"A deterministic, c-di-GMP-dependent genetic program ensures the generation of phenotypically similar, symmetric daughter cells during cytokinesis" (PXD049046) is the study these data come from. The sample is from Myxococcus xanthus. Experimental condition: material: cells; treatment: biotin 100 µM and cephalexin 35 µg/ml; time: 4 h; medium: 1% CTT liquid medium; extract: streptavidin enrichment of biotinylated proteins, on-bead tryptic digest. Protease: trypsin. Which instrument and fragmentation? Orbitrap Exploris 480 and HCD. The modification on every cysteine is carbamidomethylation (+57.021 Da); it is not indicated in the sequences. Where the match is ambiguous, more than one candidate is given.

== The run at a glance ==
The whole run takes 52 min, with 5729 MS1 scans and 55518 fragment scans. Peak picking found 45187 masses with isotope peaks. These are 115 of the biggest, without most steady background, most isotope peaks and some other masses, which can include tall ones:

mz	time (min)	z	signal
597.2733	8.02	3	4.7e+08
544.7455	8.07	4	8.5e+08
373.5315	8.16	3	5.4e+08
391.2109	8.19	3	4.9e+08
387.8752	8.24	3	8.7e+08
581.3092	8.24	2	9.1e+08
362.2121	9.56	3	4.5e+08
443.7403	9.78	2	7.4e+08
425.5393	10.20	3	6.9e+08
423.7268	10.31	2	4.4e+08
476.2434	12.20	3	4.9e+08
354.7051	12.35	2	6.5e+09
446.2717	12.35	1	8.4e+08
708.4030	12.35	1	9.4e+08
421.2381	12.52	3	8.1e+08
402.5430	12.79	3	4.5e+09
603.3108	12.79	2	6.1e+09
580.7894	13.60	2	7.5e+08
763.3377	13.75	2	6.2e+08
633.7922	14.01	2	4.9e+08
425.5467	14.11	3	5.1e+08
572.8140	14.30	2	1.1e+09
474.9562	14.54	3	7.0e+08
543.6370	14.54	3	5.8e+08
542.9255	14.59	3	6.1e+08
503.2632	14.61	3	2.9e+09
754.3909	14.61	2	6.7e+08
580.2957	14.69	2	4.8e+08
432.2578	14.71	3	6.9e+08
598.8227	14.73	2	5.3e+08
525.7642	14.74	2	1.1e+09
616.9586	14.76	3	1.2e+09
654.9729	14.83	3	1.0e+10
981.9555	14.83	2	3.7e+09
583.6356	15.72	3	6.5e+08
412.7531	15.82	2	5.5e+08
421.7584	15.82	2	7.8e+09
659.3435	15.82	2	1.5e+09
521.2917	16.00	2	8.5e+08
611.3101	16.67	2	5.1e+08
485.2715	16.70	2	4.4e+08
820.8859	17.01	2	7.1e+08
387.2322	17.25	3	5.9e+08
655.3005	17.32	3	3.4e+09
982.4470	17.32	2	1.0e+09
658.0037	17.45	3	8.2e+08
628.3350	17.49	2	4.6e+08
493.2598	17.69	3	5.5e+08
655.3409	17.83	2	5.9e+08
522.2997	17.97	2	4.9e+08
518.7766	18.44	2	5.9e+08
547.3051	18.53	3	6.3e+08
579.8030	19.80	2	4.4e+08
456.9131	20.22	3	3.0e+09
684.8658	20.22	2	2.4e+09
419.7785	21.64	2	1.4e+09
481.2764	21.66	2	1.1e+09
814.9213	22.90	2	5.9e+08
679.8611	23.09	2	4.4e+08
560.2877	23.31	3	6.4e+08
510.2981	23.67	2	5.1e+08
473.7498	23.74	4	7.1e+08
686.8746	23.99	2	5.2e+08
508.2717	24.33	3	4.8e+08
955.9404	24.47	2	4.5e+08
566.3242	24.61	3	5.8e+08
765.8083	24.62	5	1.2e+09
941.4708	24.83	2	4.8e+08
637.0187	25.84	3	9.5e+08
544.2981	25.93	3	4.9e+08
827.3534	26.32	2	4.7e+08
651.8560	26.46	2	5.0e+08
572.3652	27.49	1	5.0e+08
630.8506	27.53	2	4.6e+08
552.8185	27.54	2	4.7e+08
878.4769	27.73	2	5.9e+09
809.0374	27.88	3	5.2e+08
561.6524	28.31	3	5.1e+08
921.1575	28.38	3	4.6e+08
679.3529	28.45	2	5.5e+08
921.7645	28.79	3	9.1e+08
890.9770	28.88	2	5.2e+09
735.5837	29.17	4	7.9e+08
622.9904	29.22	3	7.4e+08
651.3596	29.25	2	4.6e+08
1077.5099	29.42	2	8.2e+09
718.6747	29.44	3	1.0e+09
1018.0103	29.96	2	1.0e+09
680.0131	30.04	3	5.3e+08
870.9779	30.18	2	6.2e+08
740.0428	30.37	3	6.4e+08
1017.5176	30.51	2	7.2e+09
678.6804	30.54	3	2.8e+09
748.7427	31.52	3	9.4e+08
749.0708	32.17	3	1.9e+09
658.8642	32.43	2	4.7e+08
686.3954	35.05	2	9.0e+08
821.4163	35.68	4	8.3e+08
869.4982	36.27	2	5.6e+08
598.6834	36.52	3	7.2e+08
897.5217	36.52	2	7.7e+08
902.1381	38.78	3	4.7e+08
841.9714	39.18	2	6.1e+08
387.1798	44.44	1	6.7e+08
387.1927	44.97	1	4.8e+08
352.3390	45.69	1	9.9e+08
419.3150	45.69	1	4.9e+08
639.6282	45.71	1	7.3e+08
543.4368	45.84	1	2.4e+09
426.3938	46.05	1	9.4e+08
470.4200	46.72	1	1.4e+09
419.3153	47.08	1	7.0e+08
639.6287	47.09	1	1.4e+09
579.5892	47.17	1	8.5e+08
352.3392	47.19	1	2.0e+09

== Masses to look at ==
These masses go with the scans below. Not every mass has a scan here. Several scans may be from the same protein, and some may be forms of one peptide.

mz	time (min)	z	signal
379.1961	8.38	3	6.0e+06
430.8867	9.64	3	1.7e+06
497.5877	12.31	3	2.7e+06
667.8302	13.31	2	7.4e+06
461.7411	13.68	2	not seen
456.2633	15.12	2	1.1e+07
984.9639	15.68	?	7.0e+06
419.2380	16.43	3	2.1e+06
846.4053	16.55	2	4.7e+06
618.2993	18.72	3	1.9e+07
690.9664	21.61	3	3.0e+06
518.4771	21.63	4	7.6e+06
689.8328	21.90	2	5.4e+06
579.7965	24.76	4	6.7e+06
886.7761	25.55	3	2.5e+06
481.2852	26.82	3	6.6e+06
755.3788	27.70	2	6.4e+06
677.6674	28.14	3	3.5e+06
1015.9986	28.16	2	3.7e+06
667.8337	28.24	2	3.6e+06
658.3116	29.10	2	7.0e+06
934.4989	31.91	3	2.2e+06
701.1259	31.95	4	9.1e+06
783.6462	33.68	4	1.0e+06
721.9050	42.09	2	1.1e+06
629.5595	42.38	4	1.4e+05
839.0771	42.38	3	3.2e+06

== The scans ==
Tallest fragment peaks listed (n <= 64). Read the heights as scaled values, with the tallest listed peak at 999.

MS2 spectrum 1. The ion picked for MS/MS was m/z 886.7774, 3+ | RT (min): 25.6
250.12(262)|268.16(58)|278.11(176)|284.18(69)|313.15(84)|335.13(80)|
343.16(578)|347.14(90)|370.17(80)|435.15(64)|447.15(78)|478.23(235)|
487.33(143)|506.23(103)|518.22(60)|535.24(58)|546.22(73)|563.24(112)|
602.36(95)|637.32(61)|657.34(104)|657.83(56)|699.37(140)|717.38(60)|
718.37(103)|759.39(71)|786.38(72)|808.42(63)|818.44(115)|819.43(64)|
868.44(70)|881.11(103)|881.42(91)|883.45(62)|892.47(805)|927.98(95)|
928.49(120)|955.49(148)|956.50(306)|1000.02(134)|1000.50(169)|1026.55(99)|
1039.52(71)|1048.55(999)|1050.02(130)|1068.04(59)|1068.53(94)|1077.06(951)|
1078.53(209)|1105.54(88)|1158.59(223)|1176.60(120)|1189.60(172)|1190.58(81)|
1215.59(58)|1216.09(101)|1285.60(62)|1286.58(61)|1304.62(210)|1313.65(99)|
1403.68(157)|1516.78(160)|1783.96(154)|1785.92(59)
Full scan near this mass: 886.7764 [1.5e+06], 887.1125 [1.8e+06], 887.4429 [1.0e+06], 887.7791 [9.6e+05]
Leading candidate: VENYGPSGAPAVLVDYAHTDDALKR, near certain
From: UDP-N-acetylmuramoyl-L-alanyl-D-glutamate--2,6-diaminopimelate ligase (murE, A0AAE6KUS8)
Fragment ions:
1048.55,y20²⁺
1077.06,y21²⁺
892.47,y16²⁺
343.16,b3
956.50,y18²⁺
250.12,int. NY-CO
478.23,a4
1158.59,y22²⁺
1304.62,y11
278.11,int. NY
1189.60,y10
1516.78,y13
1403.68,y12
1783.96,y16
955.49,y8
487.33,y4
699.37,y6-H2O
1000.02,y19²⁺
928.49,y17²⁺+i
818.44,y7
563.24,b5
881.11,precursor-NH3³⁺
506.23,b4
1216.09,y23²⁺+i
1026.55,y9
602.36,y5
927.98,y17²⁺
1068.53,y21-NH3²⁺
313.15,int. PSGA
335.13,int. NYG
546.22,b5-NH3
1039.52,y20-H2O²⁺
808.42,y14²⁺
717.38,y6
1068.04,y21-H2O²⁺
268.16,int. PAV
1215.59,y23²⁺

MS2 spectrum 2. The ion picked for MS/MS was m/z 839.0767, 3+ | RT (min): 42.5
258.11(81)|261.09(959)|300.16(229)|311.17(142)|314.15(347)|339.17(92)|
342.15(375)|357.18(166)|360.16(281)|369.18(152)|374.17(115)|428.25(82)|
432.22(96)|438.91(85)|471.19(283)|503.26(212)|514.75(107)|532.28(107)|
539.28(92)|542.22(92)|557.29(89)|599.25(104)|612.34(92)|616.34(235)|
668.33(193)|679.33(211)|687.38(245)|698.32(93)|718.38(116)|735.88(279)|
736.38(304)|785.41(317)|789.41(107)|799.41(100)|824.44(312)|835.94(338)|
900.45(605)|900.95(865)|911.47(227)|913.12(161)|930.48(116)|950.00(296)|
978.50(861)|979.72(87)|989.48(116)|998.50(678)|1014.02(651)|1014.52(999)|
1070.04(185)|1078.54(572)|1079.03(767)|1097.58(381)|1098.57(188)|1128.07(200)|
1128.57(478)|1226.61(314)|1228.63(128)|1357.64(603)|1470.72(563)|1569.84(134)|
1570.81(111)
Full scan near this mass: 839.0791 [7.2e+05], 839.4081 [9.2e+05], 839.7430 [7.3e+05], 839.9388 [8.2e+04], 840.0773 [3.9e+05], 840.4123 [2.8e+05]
Leading candidate: EMVEAGVETVIMEVSSHALAQER, near certain
From: UDP-N-acetylmuramoyl-L-alanyl-D-glutamate--2,6-diaminopimelate ligase (murE, A0AAE6KUS8)
Fragment ions:
1014.52,y19²⁺+i
261.09,b2
900.95,y16²⁺+i
978.50,y18²⁺
998.50,y9
1014.02,y19²⁺
900.45,y16²⁺
1357.64,y12
1078.54,y20²⁺
1470.72,y13
1128.57,y21²⁺+i
1097.58,y10
342.15,b3-H2O
835.94,y15²⁺
785.41,y14²⁺
1226.61,y11
824.44,y7
736.38,y13²⁺+i
950.00,y17²⁺
471.19,b4-H2O
360.16,b3
735.88,y13²⁺
687.38,y6
616.34,y5
300.16,int. VEA
911.47,y8
503.26,y4
679.33,y12²⁺
1128.07,y21²⁺
1070.04,y20-NH3²⁺
357.18,int. VEAG
599.25,b6-H2O
432.22,y3
698.32,b7-H2O
542.22,b5-H2O
258.11,int. QE

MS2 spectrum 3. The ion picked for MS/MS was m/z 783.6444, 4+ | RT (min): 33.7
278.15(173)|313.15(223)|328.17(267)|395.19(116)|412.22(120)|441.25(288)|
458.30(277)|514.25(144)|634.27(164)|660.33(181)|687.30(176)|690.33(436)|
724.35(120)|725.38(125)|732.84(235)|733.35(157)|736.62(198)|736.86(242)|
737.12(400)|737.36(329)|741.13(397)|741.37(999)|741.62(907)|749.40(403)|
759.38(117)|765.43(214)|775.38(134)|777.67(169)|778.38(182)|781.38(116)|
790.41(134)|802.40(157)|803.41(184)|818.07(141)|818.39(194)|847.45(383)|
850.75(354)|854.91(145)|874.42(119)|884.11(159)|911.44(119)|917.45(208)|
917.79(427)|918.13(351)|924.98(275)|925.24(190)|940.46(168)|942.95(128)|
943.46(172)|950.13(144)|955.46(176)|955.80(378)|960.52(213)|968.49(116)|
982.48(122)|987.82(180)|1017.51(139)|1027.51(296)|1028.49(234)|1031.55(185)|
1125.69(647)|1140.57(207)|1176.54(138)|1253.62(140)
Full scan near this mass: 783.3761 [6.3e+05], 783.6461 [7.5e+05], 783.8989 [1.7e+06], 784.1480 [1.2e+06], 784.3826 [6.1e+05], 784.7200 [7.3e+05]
Leading candidate: VAPNTVVVSNHESNADPFLISHLPWEMK, very likely
From: 1-acyl-sn-glycerol-3-phosphate acyltransferase (MXAN_3969, Q1D5C4)
Fragment ions:
690.33,y5
917.79,y24³⁺+i
749.40,y12²⁺
955.80,y25³⁺+i
850.75,y22³⁺
1027.51,y8
313.15,int. PNT
917.45,y24³⁺
1140.57,y9
803.41,y6
987.82,y26³⁺
955.46,y25³⁺
278.15,y2
943.46,y16²⁺+i
940.46,y7
514.25,y8²⁺
1176.54,y20²⁺
942.95,y16²⁺
412.22,int. PNTV

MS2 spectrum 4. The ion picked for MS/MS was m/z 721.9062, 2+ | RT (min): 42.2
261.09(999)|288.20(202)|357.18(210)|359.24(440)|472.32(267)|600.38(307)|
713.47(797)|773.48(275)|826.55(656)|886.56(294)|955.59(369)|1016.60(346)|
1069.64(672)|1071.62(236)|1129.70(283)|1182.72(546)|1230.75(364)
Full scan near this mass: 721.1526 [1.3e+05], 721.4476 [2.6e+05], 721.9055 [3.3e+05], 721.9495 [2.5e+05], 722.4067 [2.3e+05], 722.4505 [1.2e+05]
Leading candidate: MELNEILQIALR, near certain
From: Type IV pilus twitching motility protein PilT (HNV28_11720, A0A7Y4IH26)
Fragment ions:
261.09,b2
713.47,y6
1069.64,y9
826.55,y7
1182.72,y10
359.24,y3
955.59,y8
600.38,y5
472.32,y4
357.18,int. ELN
288.20,y2

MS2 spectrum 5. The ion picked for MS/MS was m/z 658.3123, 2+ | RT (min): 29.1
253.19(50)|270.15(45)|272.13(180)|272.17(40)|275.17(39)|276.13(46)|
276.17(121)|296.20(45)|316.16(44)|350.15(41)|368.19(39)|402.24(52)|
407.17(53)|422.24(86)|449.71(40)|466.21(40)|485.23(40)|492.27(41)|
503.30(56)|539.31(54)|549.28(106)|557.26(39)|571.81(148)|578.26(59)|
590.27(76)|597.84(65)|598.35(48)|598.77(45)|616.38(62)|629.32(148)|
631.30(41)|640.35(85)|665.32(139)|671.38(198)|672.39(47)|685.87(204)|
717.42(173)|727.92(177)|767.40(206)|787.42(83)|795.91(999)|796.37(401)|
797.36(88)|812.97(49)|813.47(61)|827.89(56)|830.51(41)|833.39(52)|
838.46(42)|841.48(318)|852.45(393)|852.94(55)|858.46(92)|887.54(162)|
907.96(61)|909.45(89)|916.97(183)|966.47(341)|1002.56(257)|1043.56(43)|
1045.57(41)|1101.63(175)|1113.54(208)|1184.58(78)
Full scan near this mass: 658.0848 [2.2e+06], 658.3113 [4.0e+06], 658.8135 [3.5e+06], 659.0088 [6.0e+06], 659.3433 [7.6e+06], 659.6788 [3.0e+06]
Leading candidate: MAFGIMNEFQK, near certain
From: Type IV pilus twitching motility protein PilT (HNV28_11720, A0A7Y4IH26)
Fragment ions:
796.37,y6
966.47,y8
1113.54,y9
665.32,y5
909.45,y7
422.24,y3
1184.58,y10
407.17,b4
350.15,b3
275.17,y2
557.26,y9²⁺

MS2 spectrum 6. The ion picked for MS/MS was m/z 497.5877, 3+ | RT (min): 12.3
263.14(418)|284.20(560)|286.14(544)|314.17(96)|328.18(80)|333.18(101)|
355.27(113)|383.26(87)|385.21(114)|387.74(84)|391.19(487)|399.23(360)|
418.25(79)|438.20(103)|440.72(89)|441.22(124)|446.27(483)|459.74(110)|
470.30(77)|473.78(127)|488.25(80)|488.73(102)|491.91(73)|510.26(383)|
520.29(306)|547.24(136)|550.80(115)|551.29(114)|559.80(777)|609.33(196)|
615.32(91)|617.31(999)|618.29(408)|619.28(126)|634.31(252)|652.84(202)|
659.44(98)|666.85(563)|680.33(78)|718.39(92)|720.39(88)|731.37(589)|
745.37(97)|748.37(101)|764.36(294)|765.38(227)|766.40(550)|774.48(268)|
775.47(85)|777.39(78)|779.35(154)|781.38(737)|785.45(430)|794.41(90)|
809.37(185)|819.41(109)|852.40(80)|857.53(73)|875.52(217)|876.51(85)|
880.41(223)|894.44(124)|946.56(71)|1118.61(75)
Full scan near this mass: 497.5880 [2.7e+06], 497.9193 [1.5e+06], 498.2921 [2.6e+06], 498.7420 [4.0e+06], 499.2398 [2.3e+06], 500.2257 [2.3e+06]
Leading candidate: SAVDVTGVTQDSRR, very likely
From: UDP-N-acetylmuramoyl-L-alanyl-D-glutamate--2,6-diaminopimelate ligase (murE, A0AAE6KUS8)
Fragment ions:
617.31,y11²⁺
559.80,y10²⁺
666.85,y12²⁺
286.14,int. AVD
510.26,y9²⁺
550.80,y10-H2O²⁺
385.21,int. AVDV
551.29,y10-NH3²⁺
459.74,y8²⁺
745.37,y6-NH3
314.17,int. VDV
418.25,y3
1118.61,y10
491.91,precursor-NH3³⁺

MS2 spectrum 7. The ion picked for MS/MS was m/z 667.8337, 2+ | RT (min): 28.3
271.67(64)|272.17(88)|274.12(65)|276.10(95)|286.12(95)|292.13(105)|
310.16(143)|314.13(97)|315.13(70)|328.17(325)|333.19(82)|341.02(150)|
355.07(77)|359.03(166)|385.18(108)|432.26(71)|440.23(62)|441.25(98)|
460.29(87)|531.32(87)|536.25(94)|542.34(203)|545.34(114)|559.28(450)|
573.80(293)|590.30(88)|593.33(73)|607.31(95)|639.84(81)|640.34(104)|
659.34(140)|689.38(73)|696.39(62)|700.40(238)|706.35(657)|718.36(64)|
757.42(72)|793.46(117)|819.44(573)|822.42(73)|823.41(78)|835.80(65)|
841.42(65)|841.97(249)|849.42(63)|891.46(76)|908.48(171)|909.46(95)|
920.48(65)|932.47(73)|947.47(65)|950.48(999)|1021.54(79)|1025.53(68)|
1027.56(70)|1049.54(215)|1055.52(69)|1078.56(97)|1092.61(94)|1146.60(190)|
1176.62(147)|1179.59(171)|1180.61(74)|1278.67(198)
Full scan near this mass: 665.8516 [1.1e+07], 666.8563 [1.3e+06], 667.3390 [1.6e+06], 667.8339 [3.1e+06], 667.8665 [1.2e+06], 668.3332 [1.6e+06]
Leading candidate: GMPVMIFPEGTR, near certain
From: 1-acyl-sn-glycerol-3-phosphate acyltransferase (MXAN_3969, Q1D5C4)
Fragment ions:
950.48,y8
706.35,y6
819.44,y7
559.28,y5
328.17,int. MPV
573.80,y10²⁺
1049.54,y9
1146.60,y10
441.25,int. PVMI
286.12,b3
333.19,y3
932.47,y8-H2O

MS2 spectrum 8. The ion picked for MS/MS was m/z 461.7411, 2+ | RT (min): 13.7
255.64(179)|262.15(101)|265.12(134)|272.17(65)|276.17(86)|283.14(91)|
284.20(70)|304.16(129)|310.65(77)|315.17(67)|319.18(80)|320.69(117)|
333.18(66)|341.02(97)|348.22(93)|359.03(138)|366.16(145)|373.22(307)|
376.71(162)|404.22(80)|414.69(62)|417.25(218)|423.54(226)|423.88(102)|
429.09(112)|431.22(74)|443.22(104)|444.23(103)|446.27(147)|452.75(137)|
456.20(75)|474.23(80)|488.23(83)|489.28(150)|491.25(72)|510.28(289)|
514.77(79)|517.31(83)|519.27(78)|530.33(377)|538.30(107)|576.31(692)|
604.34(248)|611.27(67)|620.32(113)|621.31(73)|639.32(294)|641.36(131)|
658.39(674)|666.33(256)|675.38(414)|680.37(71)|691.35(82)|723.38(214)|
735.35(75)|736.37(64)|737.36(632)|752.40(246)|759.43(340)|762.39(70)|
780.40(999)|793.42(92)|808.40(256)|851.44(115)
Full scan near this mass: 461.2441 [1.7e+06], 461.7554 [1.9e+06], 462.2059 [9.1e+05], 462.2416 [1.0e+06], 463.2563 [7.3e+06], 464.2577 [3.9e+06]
Leading candidate: AAGFSNLSR, near certain
From: UDP-N-acetylmuramoyl-L-alanyl-D-glutamate--2,6-diaminopimelate ligase (murE, A0AAE6KUS8)
Fragment ions:
780.40,y7
576.31,y5
723.38,y6
489.28,y4
851.44,y8
262.15,y2
762.39,y7-H2O
315.17,int. SNL
Probable co-eluting peptide: GLLEHPTR/2 at m/z 461.76, with y2 276.17, b3 284.20, y3 373.22, y4 510.28, y5 639.32, y6 752.40

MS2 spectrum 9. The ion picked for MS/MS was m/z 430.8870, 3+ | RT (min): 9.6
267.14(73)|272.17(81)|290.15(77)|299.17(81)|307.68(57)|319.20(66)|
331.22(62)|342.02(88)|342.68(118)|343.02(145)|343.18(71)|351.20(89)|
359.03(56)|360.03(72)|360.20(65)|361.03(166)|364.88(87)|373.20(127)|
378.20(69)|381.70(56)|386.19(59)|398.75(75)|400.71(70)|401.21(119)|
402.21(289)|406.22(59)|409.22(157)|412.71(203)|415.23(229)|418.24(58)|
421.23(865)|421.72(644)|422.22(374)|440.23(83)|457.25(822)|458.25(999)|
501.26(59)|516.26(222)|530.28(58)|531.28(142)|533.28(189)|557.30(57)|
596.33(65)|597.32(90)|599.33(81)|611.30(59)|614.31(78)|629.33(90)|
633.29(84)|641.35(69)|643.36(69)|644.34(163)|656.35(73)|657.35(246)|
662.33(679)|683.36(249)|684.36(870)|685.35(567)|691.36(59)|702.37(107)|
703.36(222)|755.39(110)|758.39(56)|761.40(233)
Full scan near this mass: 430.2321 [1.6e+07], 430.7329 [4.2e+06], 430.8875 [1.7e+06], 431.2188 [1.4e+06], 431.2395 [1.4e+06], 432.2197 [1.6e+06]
Leading candidate: VREMIEDKDR, very likely
From: Type IV pilus twitching motility protein PilT (HNV28_11720, A0A7Y4IH26)
Fragment ions:
516.26,b4
401.21,y3-NH3
629.33,b5
290.15,y2
267.14,y4²⁺
501.26,b8²⁺
418.24,y3
758.39,b6

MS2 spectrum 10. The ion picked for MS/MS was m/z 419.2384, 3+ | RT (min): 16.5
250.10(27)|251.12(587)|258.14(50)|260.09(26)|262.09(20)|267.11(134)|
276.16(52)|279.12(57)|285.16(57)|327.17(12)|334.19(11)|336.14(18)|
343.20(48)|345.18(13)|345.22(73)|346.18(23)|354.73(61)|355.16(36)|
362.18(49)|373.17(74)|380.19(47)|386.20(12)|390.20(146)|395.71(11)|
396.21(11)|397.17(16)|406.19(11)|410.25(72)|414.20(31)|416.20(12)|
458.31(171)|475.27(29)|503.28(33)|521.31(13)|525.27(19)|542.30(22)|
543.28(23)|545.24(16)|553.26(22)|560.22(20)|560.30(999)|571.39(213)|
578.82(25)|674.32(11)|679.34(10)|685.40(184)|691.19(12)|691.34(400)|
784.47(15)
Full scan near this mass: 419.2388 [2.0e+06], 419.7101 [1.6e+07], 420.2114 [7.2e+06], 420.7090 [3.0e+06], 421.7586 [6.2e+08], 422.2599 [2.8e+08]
Leading candidate: VDGSLVPLKDGR, very likely
From: Type IV pilus twitching motility protein PilT (HNV28_11720, A0A7Y4IH26)
Fragment ions:
685.40,y6
343.20,y6²⁺
475.27,y4
578.82,y11²⁺
784.47,y7
521.31,y10²⁺
Probable co-eluting peptide: FMGINEK/2 at m/z 419.71, with y2 276.16, b2 279.12, b3 336.14, y3 390.20, y4 503.28, y5 560.30, y6 691.34

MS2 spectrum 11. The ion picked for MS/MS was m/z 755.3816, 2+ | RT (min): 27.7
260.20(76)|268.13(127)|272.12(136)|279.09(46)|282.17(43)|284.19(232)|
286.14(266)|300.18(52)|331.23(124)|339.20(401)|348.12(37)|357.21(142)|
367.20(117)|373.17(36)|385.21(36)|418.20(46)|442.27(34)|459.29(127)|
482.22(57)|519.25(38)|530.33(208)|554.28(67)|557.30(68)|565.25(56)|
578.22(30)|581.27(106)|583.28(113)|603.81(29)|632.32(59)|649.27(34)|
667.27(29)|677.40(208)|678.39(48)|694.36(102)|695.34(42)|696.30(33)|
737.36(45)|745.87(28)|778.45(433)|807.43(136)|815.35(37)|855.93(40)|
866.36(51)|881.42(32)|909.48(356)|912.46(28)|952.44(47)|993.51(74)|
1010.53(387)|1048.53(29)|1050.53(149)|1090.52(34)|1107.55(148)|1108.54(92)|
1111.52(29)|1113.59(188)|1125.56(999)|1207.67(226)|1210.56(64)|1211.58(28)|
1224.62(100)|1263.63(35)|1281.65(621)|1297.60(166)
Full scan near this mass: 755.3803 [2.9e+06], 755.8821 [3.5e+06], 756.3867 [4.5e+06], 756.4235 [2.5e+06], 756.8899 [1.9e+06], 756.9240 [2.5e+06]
Leading candidate: EVGVDTMTFAQALK, near certain
From: Type IV pilus twitching motility protein PilT (HNV28_11720, A0A7Y4IH26)
Fragment ions:
1125.56,y10
1281.65,y12
778.45,y7
1010.53,y9
909.48,y8
286.14,b3
530.33,y5
677.40,y6
1107.55,y10-H2O
357.21,a4
272.12,int. GVD
268.13,b3-H2O
459.29,y4
331.23,y3
367.20,b4-H2O
583.28,b6-H2O
1224.62,y11
1108.54,y10-NH3
260.20,y2
993.51,y9-NH3
554.28,y10-H2O²⁺
632.32,y12-H2O²⁺
482.22,b5-H2O
373.17,int. GVDT
385.21,b4
1263.63,y12-H2O
442.27,y4-NH3
603.81,y11-H2O²⁺

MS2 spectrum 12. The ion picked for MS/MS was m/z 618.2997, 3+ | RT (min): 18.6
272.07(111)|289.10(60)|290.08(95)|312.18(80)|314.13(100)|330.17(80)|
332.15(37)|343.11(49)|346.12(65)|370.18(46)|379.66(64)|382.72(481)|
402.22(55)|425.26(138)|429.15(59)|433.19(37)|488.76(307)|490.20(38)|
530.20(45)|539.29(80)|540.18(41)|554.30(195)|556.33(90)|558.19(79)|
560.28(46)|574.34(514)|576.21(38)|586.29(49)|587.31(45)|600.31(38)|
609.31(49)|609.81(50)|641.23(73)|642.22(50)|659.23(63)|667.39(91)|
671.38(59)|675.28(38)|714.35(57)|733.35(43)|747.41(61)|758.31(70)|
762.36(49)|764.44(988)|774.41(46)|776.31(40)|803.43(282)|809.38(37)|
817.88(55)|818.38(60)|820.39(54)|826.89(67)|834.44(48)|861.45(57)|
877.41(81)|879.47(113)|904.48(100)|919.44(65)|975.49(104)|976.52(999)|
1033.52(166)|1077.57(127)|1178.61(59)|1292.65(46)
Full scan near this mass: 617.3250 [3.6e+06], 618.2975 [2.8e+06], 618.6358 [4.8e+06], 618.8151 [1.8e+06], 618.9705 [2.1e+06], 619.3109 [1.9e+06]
Leading candidate: TVECANTTPDPLELHR, near certain
From: UDP-N-acetylmuramoyl-L-alanyl-D-glutamate--2,6-diaminopimelate ligase (murE, A0AAE6KUS8)
Fragment ions:
976.52,y8
764.44,y6
382.72,y6²⁺
488.76,y8²⁺
554.30,y4
425.26,y3
1077.57,y9
879.47,y7
272.07,int. EC-H2O
314.13,int. TPD
290.08,int. EC
667.39,y5
330.17,b3
312.18,y2
539.29,y9²⁺
758.31,b7-H2O
826.89,y14²⁺
346.12,int. CAN
747.41,y6-NH3
818.38,y14-NH3²⁺
1178.61,y10
861.45,y7-H2O
817.88,y14-H2O²⁺
762.36,y13²⁺
1292.65,y11
776.31,b7
675.28,b6
490.20,b4

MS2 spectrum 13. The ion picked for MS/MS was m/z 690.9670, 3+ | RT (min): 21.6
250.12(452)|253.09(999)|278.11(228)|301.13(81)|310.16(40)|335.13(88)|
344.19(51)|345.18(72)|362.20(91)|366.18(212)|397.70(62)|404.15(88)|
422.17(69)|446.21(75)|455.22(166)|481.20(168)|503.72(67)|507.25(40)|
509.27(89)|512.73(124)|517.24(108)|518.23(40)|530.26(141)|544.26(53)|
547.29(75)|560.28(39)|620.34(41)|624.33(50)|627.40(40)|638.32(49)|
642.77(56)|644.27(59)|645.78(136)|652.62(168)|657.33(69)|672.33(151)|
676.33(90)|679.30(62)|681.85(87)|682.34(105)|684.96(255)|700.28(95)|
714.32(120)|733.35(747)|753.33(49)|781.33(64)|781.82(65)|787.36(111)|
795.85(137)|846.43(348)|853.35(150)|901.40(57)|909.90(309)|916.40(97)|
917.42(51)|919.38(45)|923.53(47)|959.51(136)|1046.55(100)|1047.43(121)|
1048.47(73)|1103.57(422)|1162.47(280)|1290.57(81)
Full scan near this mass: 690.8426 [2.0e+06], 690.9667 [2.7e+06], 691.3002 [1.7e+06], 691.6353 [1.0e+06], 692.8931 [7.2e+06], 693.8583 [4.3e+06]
Leading candidate: DHLDYHKDMEDYFQSK, near certain
From: UDP-N-acetylmuramoyl-L-alanyl-D-glutamate--2,6-diaminopimelate ligase (murE, A0AAE6KUS8)
Fragment ions:
253.09,b2
909.90,y14²⁺
1162.47,y9
684.96,precursor-H2O³⁺
366.18,b3
652.62,y15³⁺
481.20,b4
455.22,b7²⁺
672.33,y5
853.35,y13²⁺
795.85,y12²⁺
645.78,y10²⁺
512.73,b8²⁺
1047.43,y8
714.32,y11²⁺
787.36,y6
916.40,y7
700.28,b11²⁺
362.20,y3
509.27,y4
1290.57,y10
301.13,int. YH
446.21,b7-H2O²⁺
345.18,y3-NH3
503.72,b8-H2O²⁺
781.82,b12²⁺
781.33,b6
644.27,b5
901.40,y14-NH3²⁺
642.77,b10²⁺
344.19,y3-H2O
919.38,b14²⁺

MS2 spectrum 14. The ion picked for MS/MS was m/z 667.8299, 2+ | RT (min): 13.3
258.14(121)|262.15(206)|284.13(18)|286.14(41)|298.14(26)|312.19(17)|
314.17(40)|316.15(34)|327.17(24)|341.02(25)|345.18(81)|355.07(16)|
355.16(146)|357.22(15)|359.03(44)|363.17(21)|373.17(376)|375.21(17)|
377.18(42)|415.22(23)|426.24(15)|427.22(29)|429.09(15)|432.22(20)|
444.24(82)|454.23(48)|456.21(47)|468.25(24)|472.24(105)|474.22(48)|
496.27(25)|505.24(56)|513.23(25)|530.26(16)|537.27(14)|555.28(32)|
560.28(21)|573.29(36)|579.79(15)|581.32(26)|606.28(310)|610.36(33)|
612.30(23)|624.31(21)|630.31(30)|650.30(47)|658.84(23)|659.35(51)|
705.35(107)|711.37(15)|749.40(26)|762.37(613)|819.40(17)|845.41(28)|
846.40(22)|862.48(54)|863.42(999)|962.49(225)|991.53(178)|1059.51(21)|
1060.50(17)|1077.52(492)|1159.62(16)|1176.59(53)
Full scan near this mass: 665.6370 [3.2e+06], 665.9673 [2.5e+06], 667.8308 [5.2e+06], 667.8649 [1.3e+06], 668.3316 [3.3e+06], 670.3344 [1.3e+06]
Against scan 6, this peptide measures about 156.10 Da lighter. Shifted by that mass, divided by the ion's charge: that scan's y3 to 262.15 (y2 here), y9²⁺ to 432.22 (y8²⁺ here), y10 to 962.49 (y9 here).
Leading candidate: SAVDVTGVTQDSR, near certain
From: UDP-N-acetylmuramoyl-L-alanyl-D-glutamate--2,6-diaminopimelate ligase (murE, A0AAE6KUS8)
Fragment ions:
863.42,y8
762.37,y7
1077.52,y10
373.17,b4
606.28,y5
962.49,y9
262.15,y2
355.16,b4-H2O
258.14,b3
705.35,y6
472.24,b5
444.24,a5
345.18,a4
505.24,y4
1176.59,y11
454.23,b5-H2O
377.18,y3
286.14,int. AVD
314.17,int. VDV
573.29,b6
316.15,int. DVT
555.28,b6-H2O
630.31,b7
845.41,y8-H2O
298.14,int. DVT-H2O
612.30,b7-H2O
415.22,int. VDVT
846.40,y8-NH3
1059.51,y10-H2O
624.31,y12²⁺
432.22,y8²⁺
1060.50,y10-NH3
530.26,y10-H2O²⁺
579.79,y11-H2O²⁺
711.37,b8-H2O
357.22,int. VTGV

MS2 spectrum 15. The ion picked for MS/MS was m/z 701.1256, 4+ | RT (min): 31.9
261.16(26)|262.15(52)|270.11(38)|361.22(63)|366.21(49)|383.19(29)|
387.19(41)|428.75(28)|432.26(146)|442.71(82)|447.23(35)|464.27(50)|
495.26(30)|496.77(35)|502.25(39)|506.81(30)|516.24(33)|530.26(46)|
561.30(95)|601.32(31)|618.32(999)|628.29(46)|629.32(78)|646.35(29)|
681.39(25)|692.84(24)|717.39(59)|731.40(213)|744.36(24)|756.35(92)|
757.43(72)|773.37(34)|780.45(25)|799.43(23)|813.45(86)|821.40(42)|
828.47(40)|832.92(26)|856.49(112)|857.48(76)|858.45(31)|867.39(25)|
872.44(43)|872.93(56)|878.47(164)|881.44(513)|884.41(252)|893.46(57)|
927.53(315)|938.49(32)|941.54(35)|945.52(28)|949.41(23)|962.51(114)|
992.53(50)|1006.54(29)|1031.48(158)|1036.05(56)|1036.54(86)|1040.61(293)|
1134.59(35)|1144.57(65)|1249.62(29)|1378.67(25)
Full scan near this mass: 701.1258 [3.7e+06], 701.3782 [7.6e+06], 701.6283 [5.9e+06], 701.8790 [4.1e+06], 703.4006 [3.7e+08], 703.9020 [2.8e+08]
Leading candidate: VKPGDLFVAIPGTKEDGAQFIGEAVSR, near certain
From: UDP-N-acetylmuramoyl-L-alanyl-D-glutamate--2,6-diaminopimelate ligase (murE, A0AAE6KUS8)
Fragment ions:
618.32,y6
881.44,y17²⁺
927.53,b9
1040.61,b10
731.40,y7
878.47,y8
432.26,y4
962.51,b19²⁺
856.49,b8
561.30,y5
757.43,b7
361.22,y3
872.93,y17-NH3²⁺
1036.05,b20²⁺
262.15,y2
464.27,b9²⁺
366.21,y7²⁺
530.26,int. PGDLF
628.29,int. PGTKED
872.44,y17-H2O²⁺
270.11,int. PGD
1134.59,y11
495.26,y9-NH3²⁺
383.19,int. PGDL
1006.54,y9
1249.62,y12
428.75,b8²⁺
832.92,y16²⁺
261.16,int. LF
1378.67,y13

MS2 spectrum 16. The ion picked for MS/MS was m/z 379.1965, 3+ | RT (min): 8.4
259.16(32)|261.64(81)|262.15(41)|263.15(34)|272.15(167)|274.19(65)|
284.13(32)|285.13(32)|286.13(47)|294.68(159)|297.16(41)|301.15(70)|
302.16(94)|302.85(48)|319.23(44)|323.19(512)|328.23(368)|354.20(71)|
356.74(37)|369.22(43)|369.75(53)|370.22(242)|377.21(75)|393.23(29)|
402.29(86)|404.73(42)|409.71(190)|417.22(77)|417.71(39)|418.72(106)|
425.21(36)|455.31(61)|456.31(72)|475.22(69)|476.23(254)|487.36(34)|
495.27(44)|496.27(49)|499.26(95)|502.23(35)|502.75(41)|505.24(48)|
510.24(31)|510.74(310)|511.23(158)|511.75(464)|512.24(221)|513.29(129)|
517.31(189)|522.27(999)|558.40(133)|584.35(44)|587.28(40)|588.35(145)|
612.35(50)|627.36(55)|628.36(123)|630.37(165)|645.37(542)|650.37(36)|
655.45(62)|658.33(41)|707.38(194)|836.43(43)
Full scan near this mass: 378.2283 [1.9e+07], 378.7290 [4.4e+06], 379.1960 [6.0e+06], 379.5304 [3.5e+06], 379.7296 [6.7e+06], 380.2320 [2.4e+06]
Leading candidate: LADEGKPYSR, near certain
From: Cyclohex-1-ene-1-carbonyl-CoA dehydrogenase (HNV28_13065, A0A7Y4MR75)
Fragment ions:
522.27,y4
511.75,y9²⁺
476.23,y8²⁺
707.38,y6
409.71,y7-H2O²⁺
418.72,y7²⁺
261.64,y4²⁺
354.20,y6²⁺
505.24,y4-NH3
836.43,y7
502.75,y9-H2O²⁺
262.15,y2
650.37,y5
425.21,y3

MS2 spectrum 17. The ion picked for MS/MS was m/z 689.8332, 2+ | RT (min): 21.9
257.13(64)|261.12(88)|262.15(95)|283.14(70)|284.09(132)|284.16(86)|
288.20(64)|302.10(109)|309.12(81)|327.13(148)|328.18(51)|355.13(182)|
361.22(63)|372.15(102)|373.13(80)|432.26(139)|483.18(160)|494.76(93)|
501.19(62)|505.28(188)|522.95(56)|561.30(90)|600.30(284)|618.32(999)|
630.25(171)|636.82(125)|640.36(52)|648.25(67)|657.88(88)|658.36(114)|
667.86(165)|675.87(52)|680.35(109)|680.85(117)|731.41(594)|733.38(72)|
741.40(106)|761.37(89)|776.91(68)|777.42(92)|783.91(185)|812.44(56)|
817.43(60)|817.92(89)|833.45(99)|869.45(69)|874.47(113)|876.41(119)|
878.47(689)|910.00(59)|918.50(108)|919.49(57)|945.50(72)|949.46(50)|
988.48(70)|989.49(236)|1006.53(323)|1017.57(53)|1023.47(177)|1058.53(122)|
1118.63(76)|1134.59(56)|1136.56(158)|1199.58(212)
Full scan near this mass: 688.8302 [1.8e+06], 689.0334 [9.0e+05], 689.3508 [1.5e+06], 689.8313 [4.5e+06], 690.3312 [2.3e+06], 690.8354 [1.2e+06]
Against scan 15, this peptide measures about 1422.82 Da lighter. Recurring here: that scan's y3, y4, y5, y6, y7, y8, y9 and y11.
Leading candidate: EDGAQFIGEAVSR, near certain
From: UDP-N-acetylmuramoyl-L-alanyl-D-glutamate--2,6-diaminopimelate ligase (murE, A0AAE6KUS8)
Fragment ions:
618.32,y6
878.47,y8
731.41,y7
1006.53,y9
355.13,b4-H2O
630.25,b6-H2O
483.18,b5-H2O
432.26,y4
284.09,b3-H2O
302.10,b3
372.15,int. DGAQ
262.15,y2
494.76,y9-H2O²⁺
561.30,y5
373.13,b4
257.13,int. GAQ
361.22,y3
501.19,b5
1134.59,y11
Probable co-eluting peptide: M(+15.99)LTVGDKIPNFK/2 at m/z 689.87, with b2 261.12, y4 505.28, b8 874.47, y8 918.50, y9 1017.57, y10 1118.63

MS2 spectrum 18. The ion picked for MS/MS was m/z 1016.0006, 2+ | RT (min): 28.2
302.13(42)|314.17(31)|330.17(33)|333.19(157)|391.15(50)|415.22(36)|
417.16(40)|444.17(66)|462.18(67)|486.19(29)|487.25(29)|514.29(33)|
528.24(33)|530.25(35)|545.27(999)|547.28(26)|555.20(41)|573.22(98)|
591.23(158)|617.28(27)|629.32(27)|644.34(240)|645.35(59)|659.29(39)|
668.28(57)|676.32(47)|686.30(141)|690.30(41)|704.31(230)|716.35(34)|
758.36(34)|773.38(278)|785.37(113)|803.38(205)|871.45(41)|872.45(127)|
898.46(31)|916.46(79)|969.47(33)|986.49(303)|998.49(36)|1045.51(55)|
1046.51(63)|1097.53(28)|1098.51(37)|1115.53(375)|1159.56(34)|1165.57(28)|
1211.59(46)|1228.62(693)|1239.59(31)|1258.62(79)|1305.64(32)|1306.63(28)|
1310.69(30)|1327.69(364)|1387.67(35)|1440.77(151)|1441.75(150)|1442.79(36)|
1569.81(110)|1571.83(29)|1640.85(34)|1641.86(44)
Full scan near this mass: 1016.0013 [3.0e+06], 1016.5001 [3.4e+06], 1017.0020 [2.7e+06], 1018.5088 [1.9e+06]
Leading candidate: SSDTAELVLENVEVPDSAR, near certain
From: Cyclohex-1-ene-1-carbonyl-CoA dehydrogenase (HNV28_13065, A0A7Y4MR75)
Fragment ions:
545.27,y5
1228.62,y11
1115.53,y10
1327.69,y12
986.49,y9
773.38,y7
644.34,y6
704.31,b7
803.38,b8
591.23,b6
333.19,y3
1440.77,y13
686.30,b7-H2O
872.45,y8
785.37,b8-H2O
1569.81,y14
573.22,b6-H2O
916.46,b9
1258.62,b12
462.18,b5
444.17,b5-H2O
1046.51,b10+i
1045.51,b10
391.15,b4
676.32,a7
1211.59,y11-NH3
1641.86,y15+i
302.13,int. TAE
871.45,y16²⁺
417.16,int. DTAE
1098.51,y10-NH3
415.22,int. TAEL
1387.67,b13
1640.85,y15
1159.56,b11
528.24,y5-NH3
969.47,y9-NH3
314.17,int. AEL
898.46,b9-H2O
1097.53,y10-H2O

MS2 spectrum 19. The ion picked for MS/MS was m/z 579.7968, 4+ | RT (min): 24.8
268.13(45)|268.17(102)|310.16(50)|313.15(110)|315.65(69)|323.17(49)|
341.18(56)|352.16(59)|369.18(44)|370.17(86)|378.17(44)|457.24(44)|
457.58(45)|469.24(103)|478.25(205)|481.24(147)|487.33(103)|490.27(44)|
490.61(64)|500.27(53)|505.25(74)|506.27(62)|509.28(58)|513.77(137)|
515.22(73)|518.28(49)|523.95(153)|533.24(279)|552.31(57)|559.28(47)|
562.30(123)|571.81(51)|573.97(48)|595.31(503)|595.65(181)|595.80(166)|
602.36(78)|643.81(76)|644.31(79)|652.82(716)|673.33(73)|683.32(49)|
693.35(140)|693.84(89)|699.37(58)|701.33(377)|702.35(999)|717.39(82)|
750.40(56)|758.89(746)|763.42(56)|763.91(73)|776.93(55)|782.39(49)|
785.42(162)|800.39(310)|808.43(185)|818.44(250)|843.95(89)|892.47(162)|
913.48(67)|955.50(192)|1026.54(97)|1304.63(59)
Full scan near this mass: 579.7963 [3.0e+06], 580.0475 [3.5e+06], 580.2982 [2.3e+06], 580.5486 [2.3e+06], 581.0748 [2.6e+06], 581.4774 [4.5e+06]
Against scan 1, this peptide measures about 342.15 Da lighter. Recurring here: scan 1's y5, y6, y7, y8, y9, y11, y14²⁺ and y16²⁺.
Leading candidate: YGPSGAPAVLVDYAHTDDALKR, near certain
From: UDP-N-acetylmuramoyl-L-alanyl-D-glutamate--2,6-diaminopimelate ligase (murE, A0AAE6KUS8)
Fragment ions:
702.35,y12²⁺
758.89,y13²⁺
652.82,y11²⁺
595.31,y10²⁺
701.33,b8
800.39,b9
533.24,b6
818.44,y7
478.25,y8²⁺
955.50,y8
808.43,y14²⁺
892.47,y16²⁺
481.24,int. PSGAPA
513.77,y9²⁺
313.15,int. PSGA
469.24,y8-H2O²⁺
487.33,y4
268.17,int. PAV
1026.54,y9
843.95,y15²⁺
693.84,y12-NH3²⁺
717.39,y6
644.31,y11-NH3²⁺
602.36,y5
643.81,y11-H2O²⁺
673.33,a8
913.48,b10
506.27,y13³⁺
1304.63,y11
699.37,y20³⁺
782.39,b9-H2O
683.32,b8-H2O
378.17,int. VDY

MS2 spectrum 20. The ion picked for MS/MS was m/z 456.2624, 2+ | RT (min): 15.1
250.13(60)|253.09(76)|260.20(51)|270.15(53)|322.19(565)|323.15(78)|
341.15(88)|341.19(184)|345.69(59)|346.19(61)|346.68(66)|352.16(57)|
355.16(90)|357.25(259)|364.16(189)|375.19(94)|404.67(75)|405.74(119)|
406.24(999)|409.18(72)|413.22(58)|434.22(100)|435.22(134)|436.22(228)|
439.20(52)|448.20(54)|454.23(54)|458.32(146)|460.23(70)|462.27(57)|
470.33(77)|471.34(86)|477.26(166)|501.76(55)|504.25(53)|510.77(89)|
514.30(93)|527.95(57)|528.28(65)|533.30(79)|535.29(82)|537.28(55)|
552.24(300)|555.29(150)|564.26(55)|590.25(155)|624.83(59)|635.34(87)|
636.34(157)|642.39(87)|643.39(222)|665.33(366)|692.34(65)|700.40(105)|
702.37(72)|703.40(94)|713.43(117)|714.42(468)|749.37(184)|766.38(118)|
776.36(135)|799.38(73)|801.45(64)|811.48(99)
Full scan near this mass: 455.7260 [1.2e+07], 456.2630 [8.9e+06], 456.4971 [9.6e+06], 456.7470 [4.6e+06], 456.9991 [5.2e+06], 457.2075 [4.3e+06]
Leading candidate: TPAGDIPLK, very likely
From: UDP-N-acetylmuramoyl-L-alanyl-D-glutamate--2,6-diaminopimelate ligase (murE, A0AAE6KUS8)
Fragment ions:
357.25,y3
555.29,b6
405.74,y8²⁺
713.43,y7
642.39,y6
470.33,y4
537.28,b6-H2O
270.15,b3
260.20,y2

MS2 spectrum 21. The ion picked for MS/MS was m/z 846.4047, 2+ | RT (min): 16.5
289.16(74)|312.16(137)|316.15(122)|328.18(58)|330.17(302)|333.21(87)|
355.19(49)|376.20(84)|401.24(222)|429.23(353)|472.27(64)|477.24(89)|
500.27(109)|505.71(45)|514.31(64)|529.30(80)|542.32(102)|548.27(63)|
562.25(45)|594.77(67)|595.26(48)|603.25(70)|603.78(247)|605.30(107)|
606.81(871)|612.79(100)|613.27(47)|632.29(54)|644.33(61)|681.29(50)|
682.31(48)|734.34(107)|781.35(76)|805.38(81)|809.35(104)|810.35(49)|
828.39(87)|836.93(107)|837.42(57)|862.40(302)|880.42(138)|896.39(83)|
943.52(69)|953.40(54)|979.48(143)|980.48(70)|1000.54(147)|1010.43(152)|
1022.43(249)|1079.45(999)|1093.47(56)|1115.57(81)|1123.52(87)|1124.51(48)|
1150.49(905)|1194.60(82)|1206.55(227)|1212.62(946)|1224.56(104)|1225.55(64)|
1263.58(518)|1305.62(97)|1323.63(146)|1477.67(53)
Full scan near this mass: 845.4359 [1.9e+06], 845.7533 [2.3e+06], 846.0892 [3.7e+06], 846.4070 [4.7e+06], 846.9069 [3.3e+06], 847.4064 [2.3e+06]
Leading candidate: LTDVLAGCGAEQTSGGR, near certain
From: UDP-N-acetylmuramoyl-L-alanyl-D-glutamate--2,6-diaminopimelate ligase (murE, A0AAE6KUS8)
Fragment ions:
1079.45,y11
1150.49,y12
1263.58,y13
429.23,b4
330.17,b3
862.40,y9
1022.43,y10
401.24,a4
312.16,b3-H2O
316.15,int. TDV
605.30,y6
734.34,y7
542.32,b5
477.24,y5
376.20,y4
805.38,y8
781.35,y16-NH3²⁺
289.16,y3
328.18,int. DVL
632.29,y13²⁺
1477.67,y15

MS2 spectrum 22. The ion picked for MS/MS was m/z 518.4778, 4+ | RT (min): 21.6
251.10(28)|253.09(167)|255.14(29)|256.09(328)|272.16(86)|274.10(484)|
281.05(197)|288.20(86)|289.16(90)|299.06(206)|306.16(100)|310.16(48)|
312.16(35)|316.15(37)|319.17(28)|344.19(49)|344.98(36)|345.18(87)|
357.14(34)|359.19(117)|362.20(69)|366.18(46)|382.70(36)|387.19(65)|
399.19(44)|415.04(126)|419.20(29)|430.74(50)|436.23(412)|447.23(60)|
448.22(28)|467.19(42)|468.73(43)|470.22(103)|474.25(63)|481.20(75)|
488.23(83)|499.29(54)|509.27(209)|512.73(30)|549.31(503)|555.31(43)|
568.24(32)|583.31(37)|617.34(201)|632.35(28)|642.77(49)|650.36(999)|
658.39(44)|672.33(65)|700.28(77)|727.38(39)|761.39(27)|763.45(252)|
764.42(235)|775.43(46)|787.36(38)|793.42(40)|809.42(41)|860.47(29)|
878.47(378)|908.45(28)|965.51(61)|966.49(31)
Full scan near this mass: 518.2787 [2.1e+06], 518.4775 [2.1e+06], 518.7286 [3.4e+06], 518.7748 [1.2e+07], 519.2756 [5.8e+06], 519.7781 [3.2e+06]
The same neutral mass as scan 13, in a different charge state and at about the same time. Shared peaks include that scan's b4, b8²⁺, b10²⁺, b11²⁺, y3, y4, y5 and y6.
Leading candidate: DHLDYHKDMEDYFQSK, very likely
From: UDP-N-acetylmuramoyl-L-alanyl-D-glutamate--2,6-diaminopimelate ligase (murE, A0AAE6KUS8)
Fragment ions:
509.27,y4
253.09,b2
345.18,y3-NH3
700.28,b11²⁺
481.20,b4
362.20,y3
672.33,y5
344.19,y3-H2O
642.77,b10²⁺
366.18,b3
467.19,b11³⁺
787.36,y6
512.73,b8²⁺
255.14,y4²⁺
Probable co-eluting peptide: ASDLTIFNR/2 at m/z 518.77, with b3 274.10, y2 289.16, b4 387.19, y3 436.23, b5 488.23, y4 549.31, y5 650.36, y6 763.45, y7 878.47, y8 965.51

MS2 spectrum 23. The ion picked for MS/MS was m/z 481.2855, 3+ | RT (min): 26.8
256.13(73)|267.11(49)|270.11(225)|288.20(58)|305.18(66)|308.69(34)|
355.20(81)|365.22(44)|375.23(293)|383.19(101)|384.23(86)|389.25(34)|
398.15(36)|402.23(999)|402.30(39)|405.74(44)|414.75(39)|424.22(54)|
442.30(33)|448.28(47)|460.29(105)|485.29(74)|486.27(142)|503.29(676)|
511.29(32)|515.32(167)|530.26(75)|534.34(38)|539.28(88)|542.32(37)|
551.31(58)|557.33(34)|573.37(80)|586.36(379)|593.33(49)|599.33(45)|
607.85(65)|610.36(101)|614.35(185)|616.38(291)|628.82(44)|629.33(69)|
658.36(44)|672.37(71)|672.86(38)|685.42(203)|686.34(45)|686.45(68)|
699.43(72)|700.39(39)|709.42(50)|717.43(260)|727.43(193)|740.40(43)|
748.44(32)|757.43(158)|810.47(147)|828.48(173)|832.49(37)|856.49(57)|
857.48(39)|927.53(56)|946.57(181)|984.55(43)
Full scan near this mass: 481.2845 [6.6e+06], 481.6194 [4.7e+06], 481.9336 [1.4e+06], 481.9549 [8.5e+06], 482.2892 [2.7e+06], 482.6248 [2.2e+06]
Against scan 15, this peptide measures about 1359.64 Da lighter. The peaks in common include that scan's b7, b8 and b9.
Leading candidate: VKPGDLFVAIPGTK, near certain
From: UDP-N-acetylmuramoyl-L-alanyl-D-glutamate--2,6-diaminopimelate ligase (murE, A0AAE6KUS8)
Fragment ions:
402.23,y4
586.36,y6
270.11,int. PGD
685.42,y7
515.32,y5
757.43,b7
383.19,int. PGDL
610.36,b6
384.23,y4-H2O
530.26,int. PGDLF
256.13,int. PGT
629.33,int. PGDLFV
305.18,y3
607.85,y12²⁺
856.49,b8
927.53,b9
593.33,b6-NH3
599.33,y12-NH3²⁺
365.22,b4-NH3
740.40,b7-NH3
832.49,y8

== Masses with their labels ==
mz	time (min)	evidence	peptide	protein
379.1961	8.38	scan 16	LADEGKPYSR	Cyclohex-1-ene-1-carbonyl-CoA dehydrogenase (A0A7Y4MR75)
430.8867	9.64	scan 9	VREMIEDKDR	Type IV pilus twitching motility protein PilT (A0A7Y4IH26)
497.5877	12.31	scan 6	SAVDVTGVTQDSRR	murE
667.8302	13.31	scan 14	SAVDVTGVTQDSR	murE
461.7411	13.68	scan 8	AAGFSNLSR	murE
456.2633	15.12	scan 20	TPAGDIPLK	murE
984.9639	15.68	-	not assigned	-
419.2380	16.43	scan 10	VDGSLVPLKDGR	Type IV pilus twitching motility protein PilT (A0A7Y4IH26)
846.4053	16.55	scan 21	LTDVLAGCGAEQTSGGR	murE
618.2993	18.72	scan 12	TVECANTTPDPLELHR	murE
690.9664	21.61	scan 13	DHLDYHKDMEDYFQSK	murE
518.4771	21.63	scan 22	DHLDYHKDMEDYFQSK	murE
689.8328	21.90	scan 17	EDGAQFIGEAVSR	murE
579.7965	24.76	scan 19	YGPSGAPAVLVDYAHTDDALKR	murE
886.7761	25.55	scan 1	VENYGPSGAPAVLVDYAHTDDALKR	murE
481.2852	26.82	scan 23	VKPGDLFVAIPGTK	murE
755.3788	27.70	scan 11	EVGVDTMTFAQALK	Type IV pilus twitching motility protein PilT (A0A7Y4IH26)
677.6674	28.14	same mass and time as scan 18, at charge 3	SSDTAELVLENVEVPDSAR	Cyclohex-1-ene-1-carbonyl-CoA dehydrogenase (A0A7Y4MR75)
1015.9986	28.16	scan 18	SSDTAELVLENVEVPDSAR	Cyclohex-1-ene-1-carbonyl-CoA dehydrogenase (A0A7Y4MR75)
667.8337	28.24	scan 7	GMPVMIFPEGTR	1-acyl-sn-glycerol-3-phosphate acyltransferase (Q1D5C4)
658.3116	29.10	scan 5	MAFGIMNEFQK	Type IV pilus twitching motility protein PilT (A0A7Y4IH26)
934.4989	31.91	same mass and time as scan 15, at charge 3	VKPGDLFVAIPGTKEDGAQFIGEAVSR	murE
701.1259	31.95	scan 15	VKPGDLFVAIPGTKEDGAQFIGEAVSR	murE
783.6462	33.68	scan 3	VAPNTVVVSNHESNADPFLISHLPWEMK	1-acyl-sn-glycerol-3-phosphate acyltransferase (Q1D5C4)
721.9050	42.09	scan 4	MELNEILQIALR	Type IV pilus twitching motility protein PilT (A0A7Y4IH26)
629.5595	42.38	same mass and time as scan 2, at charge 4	EMVEAGVETVIMEVSSHALAQER	murE
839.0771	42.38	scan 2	EMVEAGVETVIMEVSSHALAQER	murE

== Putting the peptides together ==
- Scans 1, 2, 6, 8, 12, 13, 14, 15, 17, 19, 20, 21, 22 and 23: 13 peptides of UDP-N-acetylmuramoyl-L-alanyl-D-glutamate--2,6-diaminopimelate ligase (murE, A0AAE6KUS8). These scans cover residues 3-60, 146-161, 165-187, 195-219, 285-293 and 339-363 of its 507 residues.
- Scans 3 and 7: 2 peptides of 1-acyl-sn-glycerol-3-phosphate acyltransferase (MXAN_3969, Q1D5C4). These scans cover residues 76-103 and 150-161 of its 263 residues.
- Scans 4, 5, 9, 10 and 11: 5 peptides of Type IV pilus twitching motility protein PilT (HNV28_11720, A0A7Y4IH26). These scans cover residues 1-12, 30-41, 51-61, 178-191 and 291-300 of its 471 residues.
- Scans 16 and 18: 2 peptides of Cyclohex-1-ene-1-carbonyl-CoA dehydrogenase (HNV28_13065, A0A7Y4MR75). These scans cover residues 206-224 and 305-314 of its 381 residues.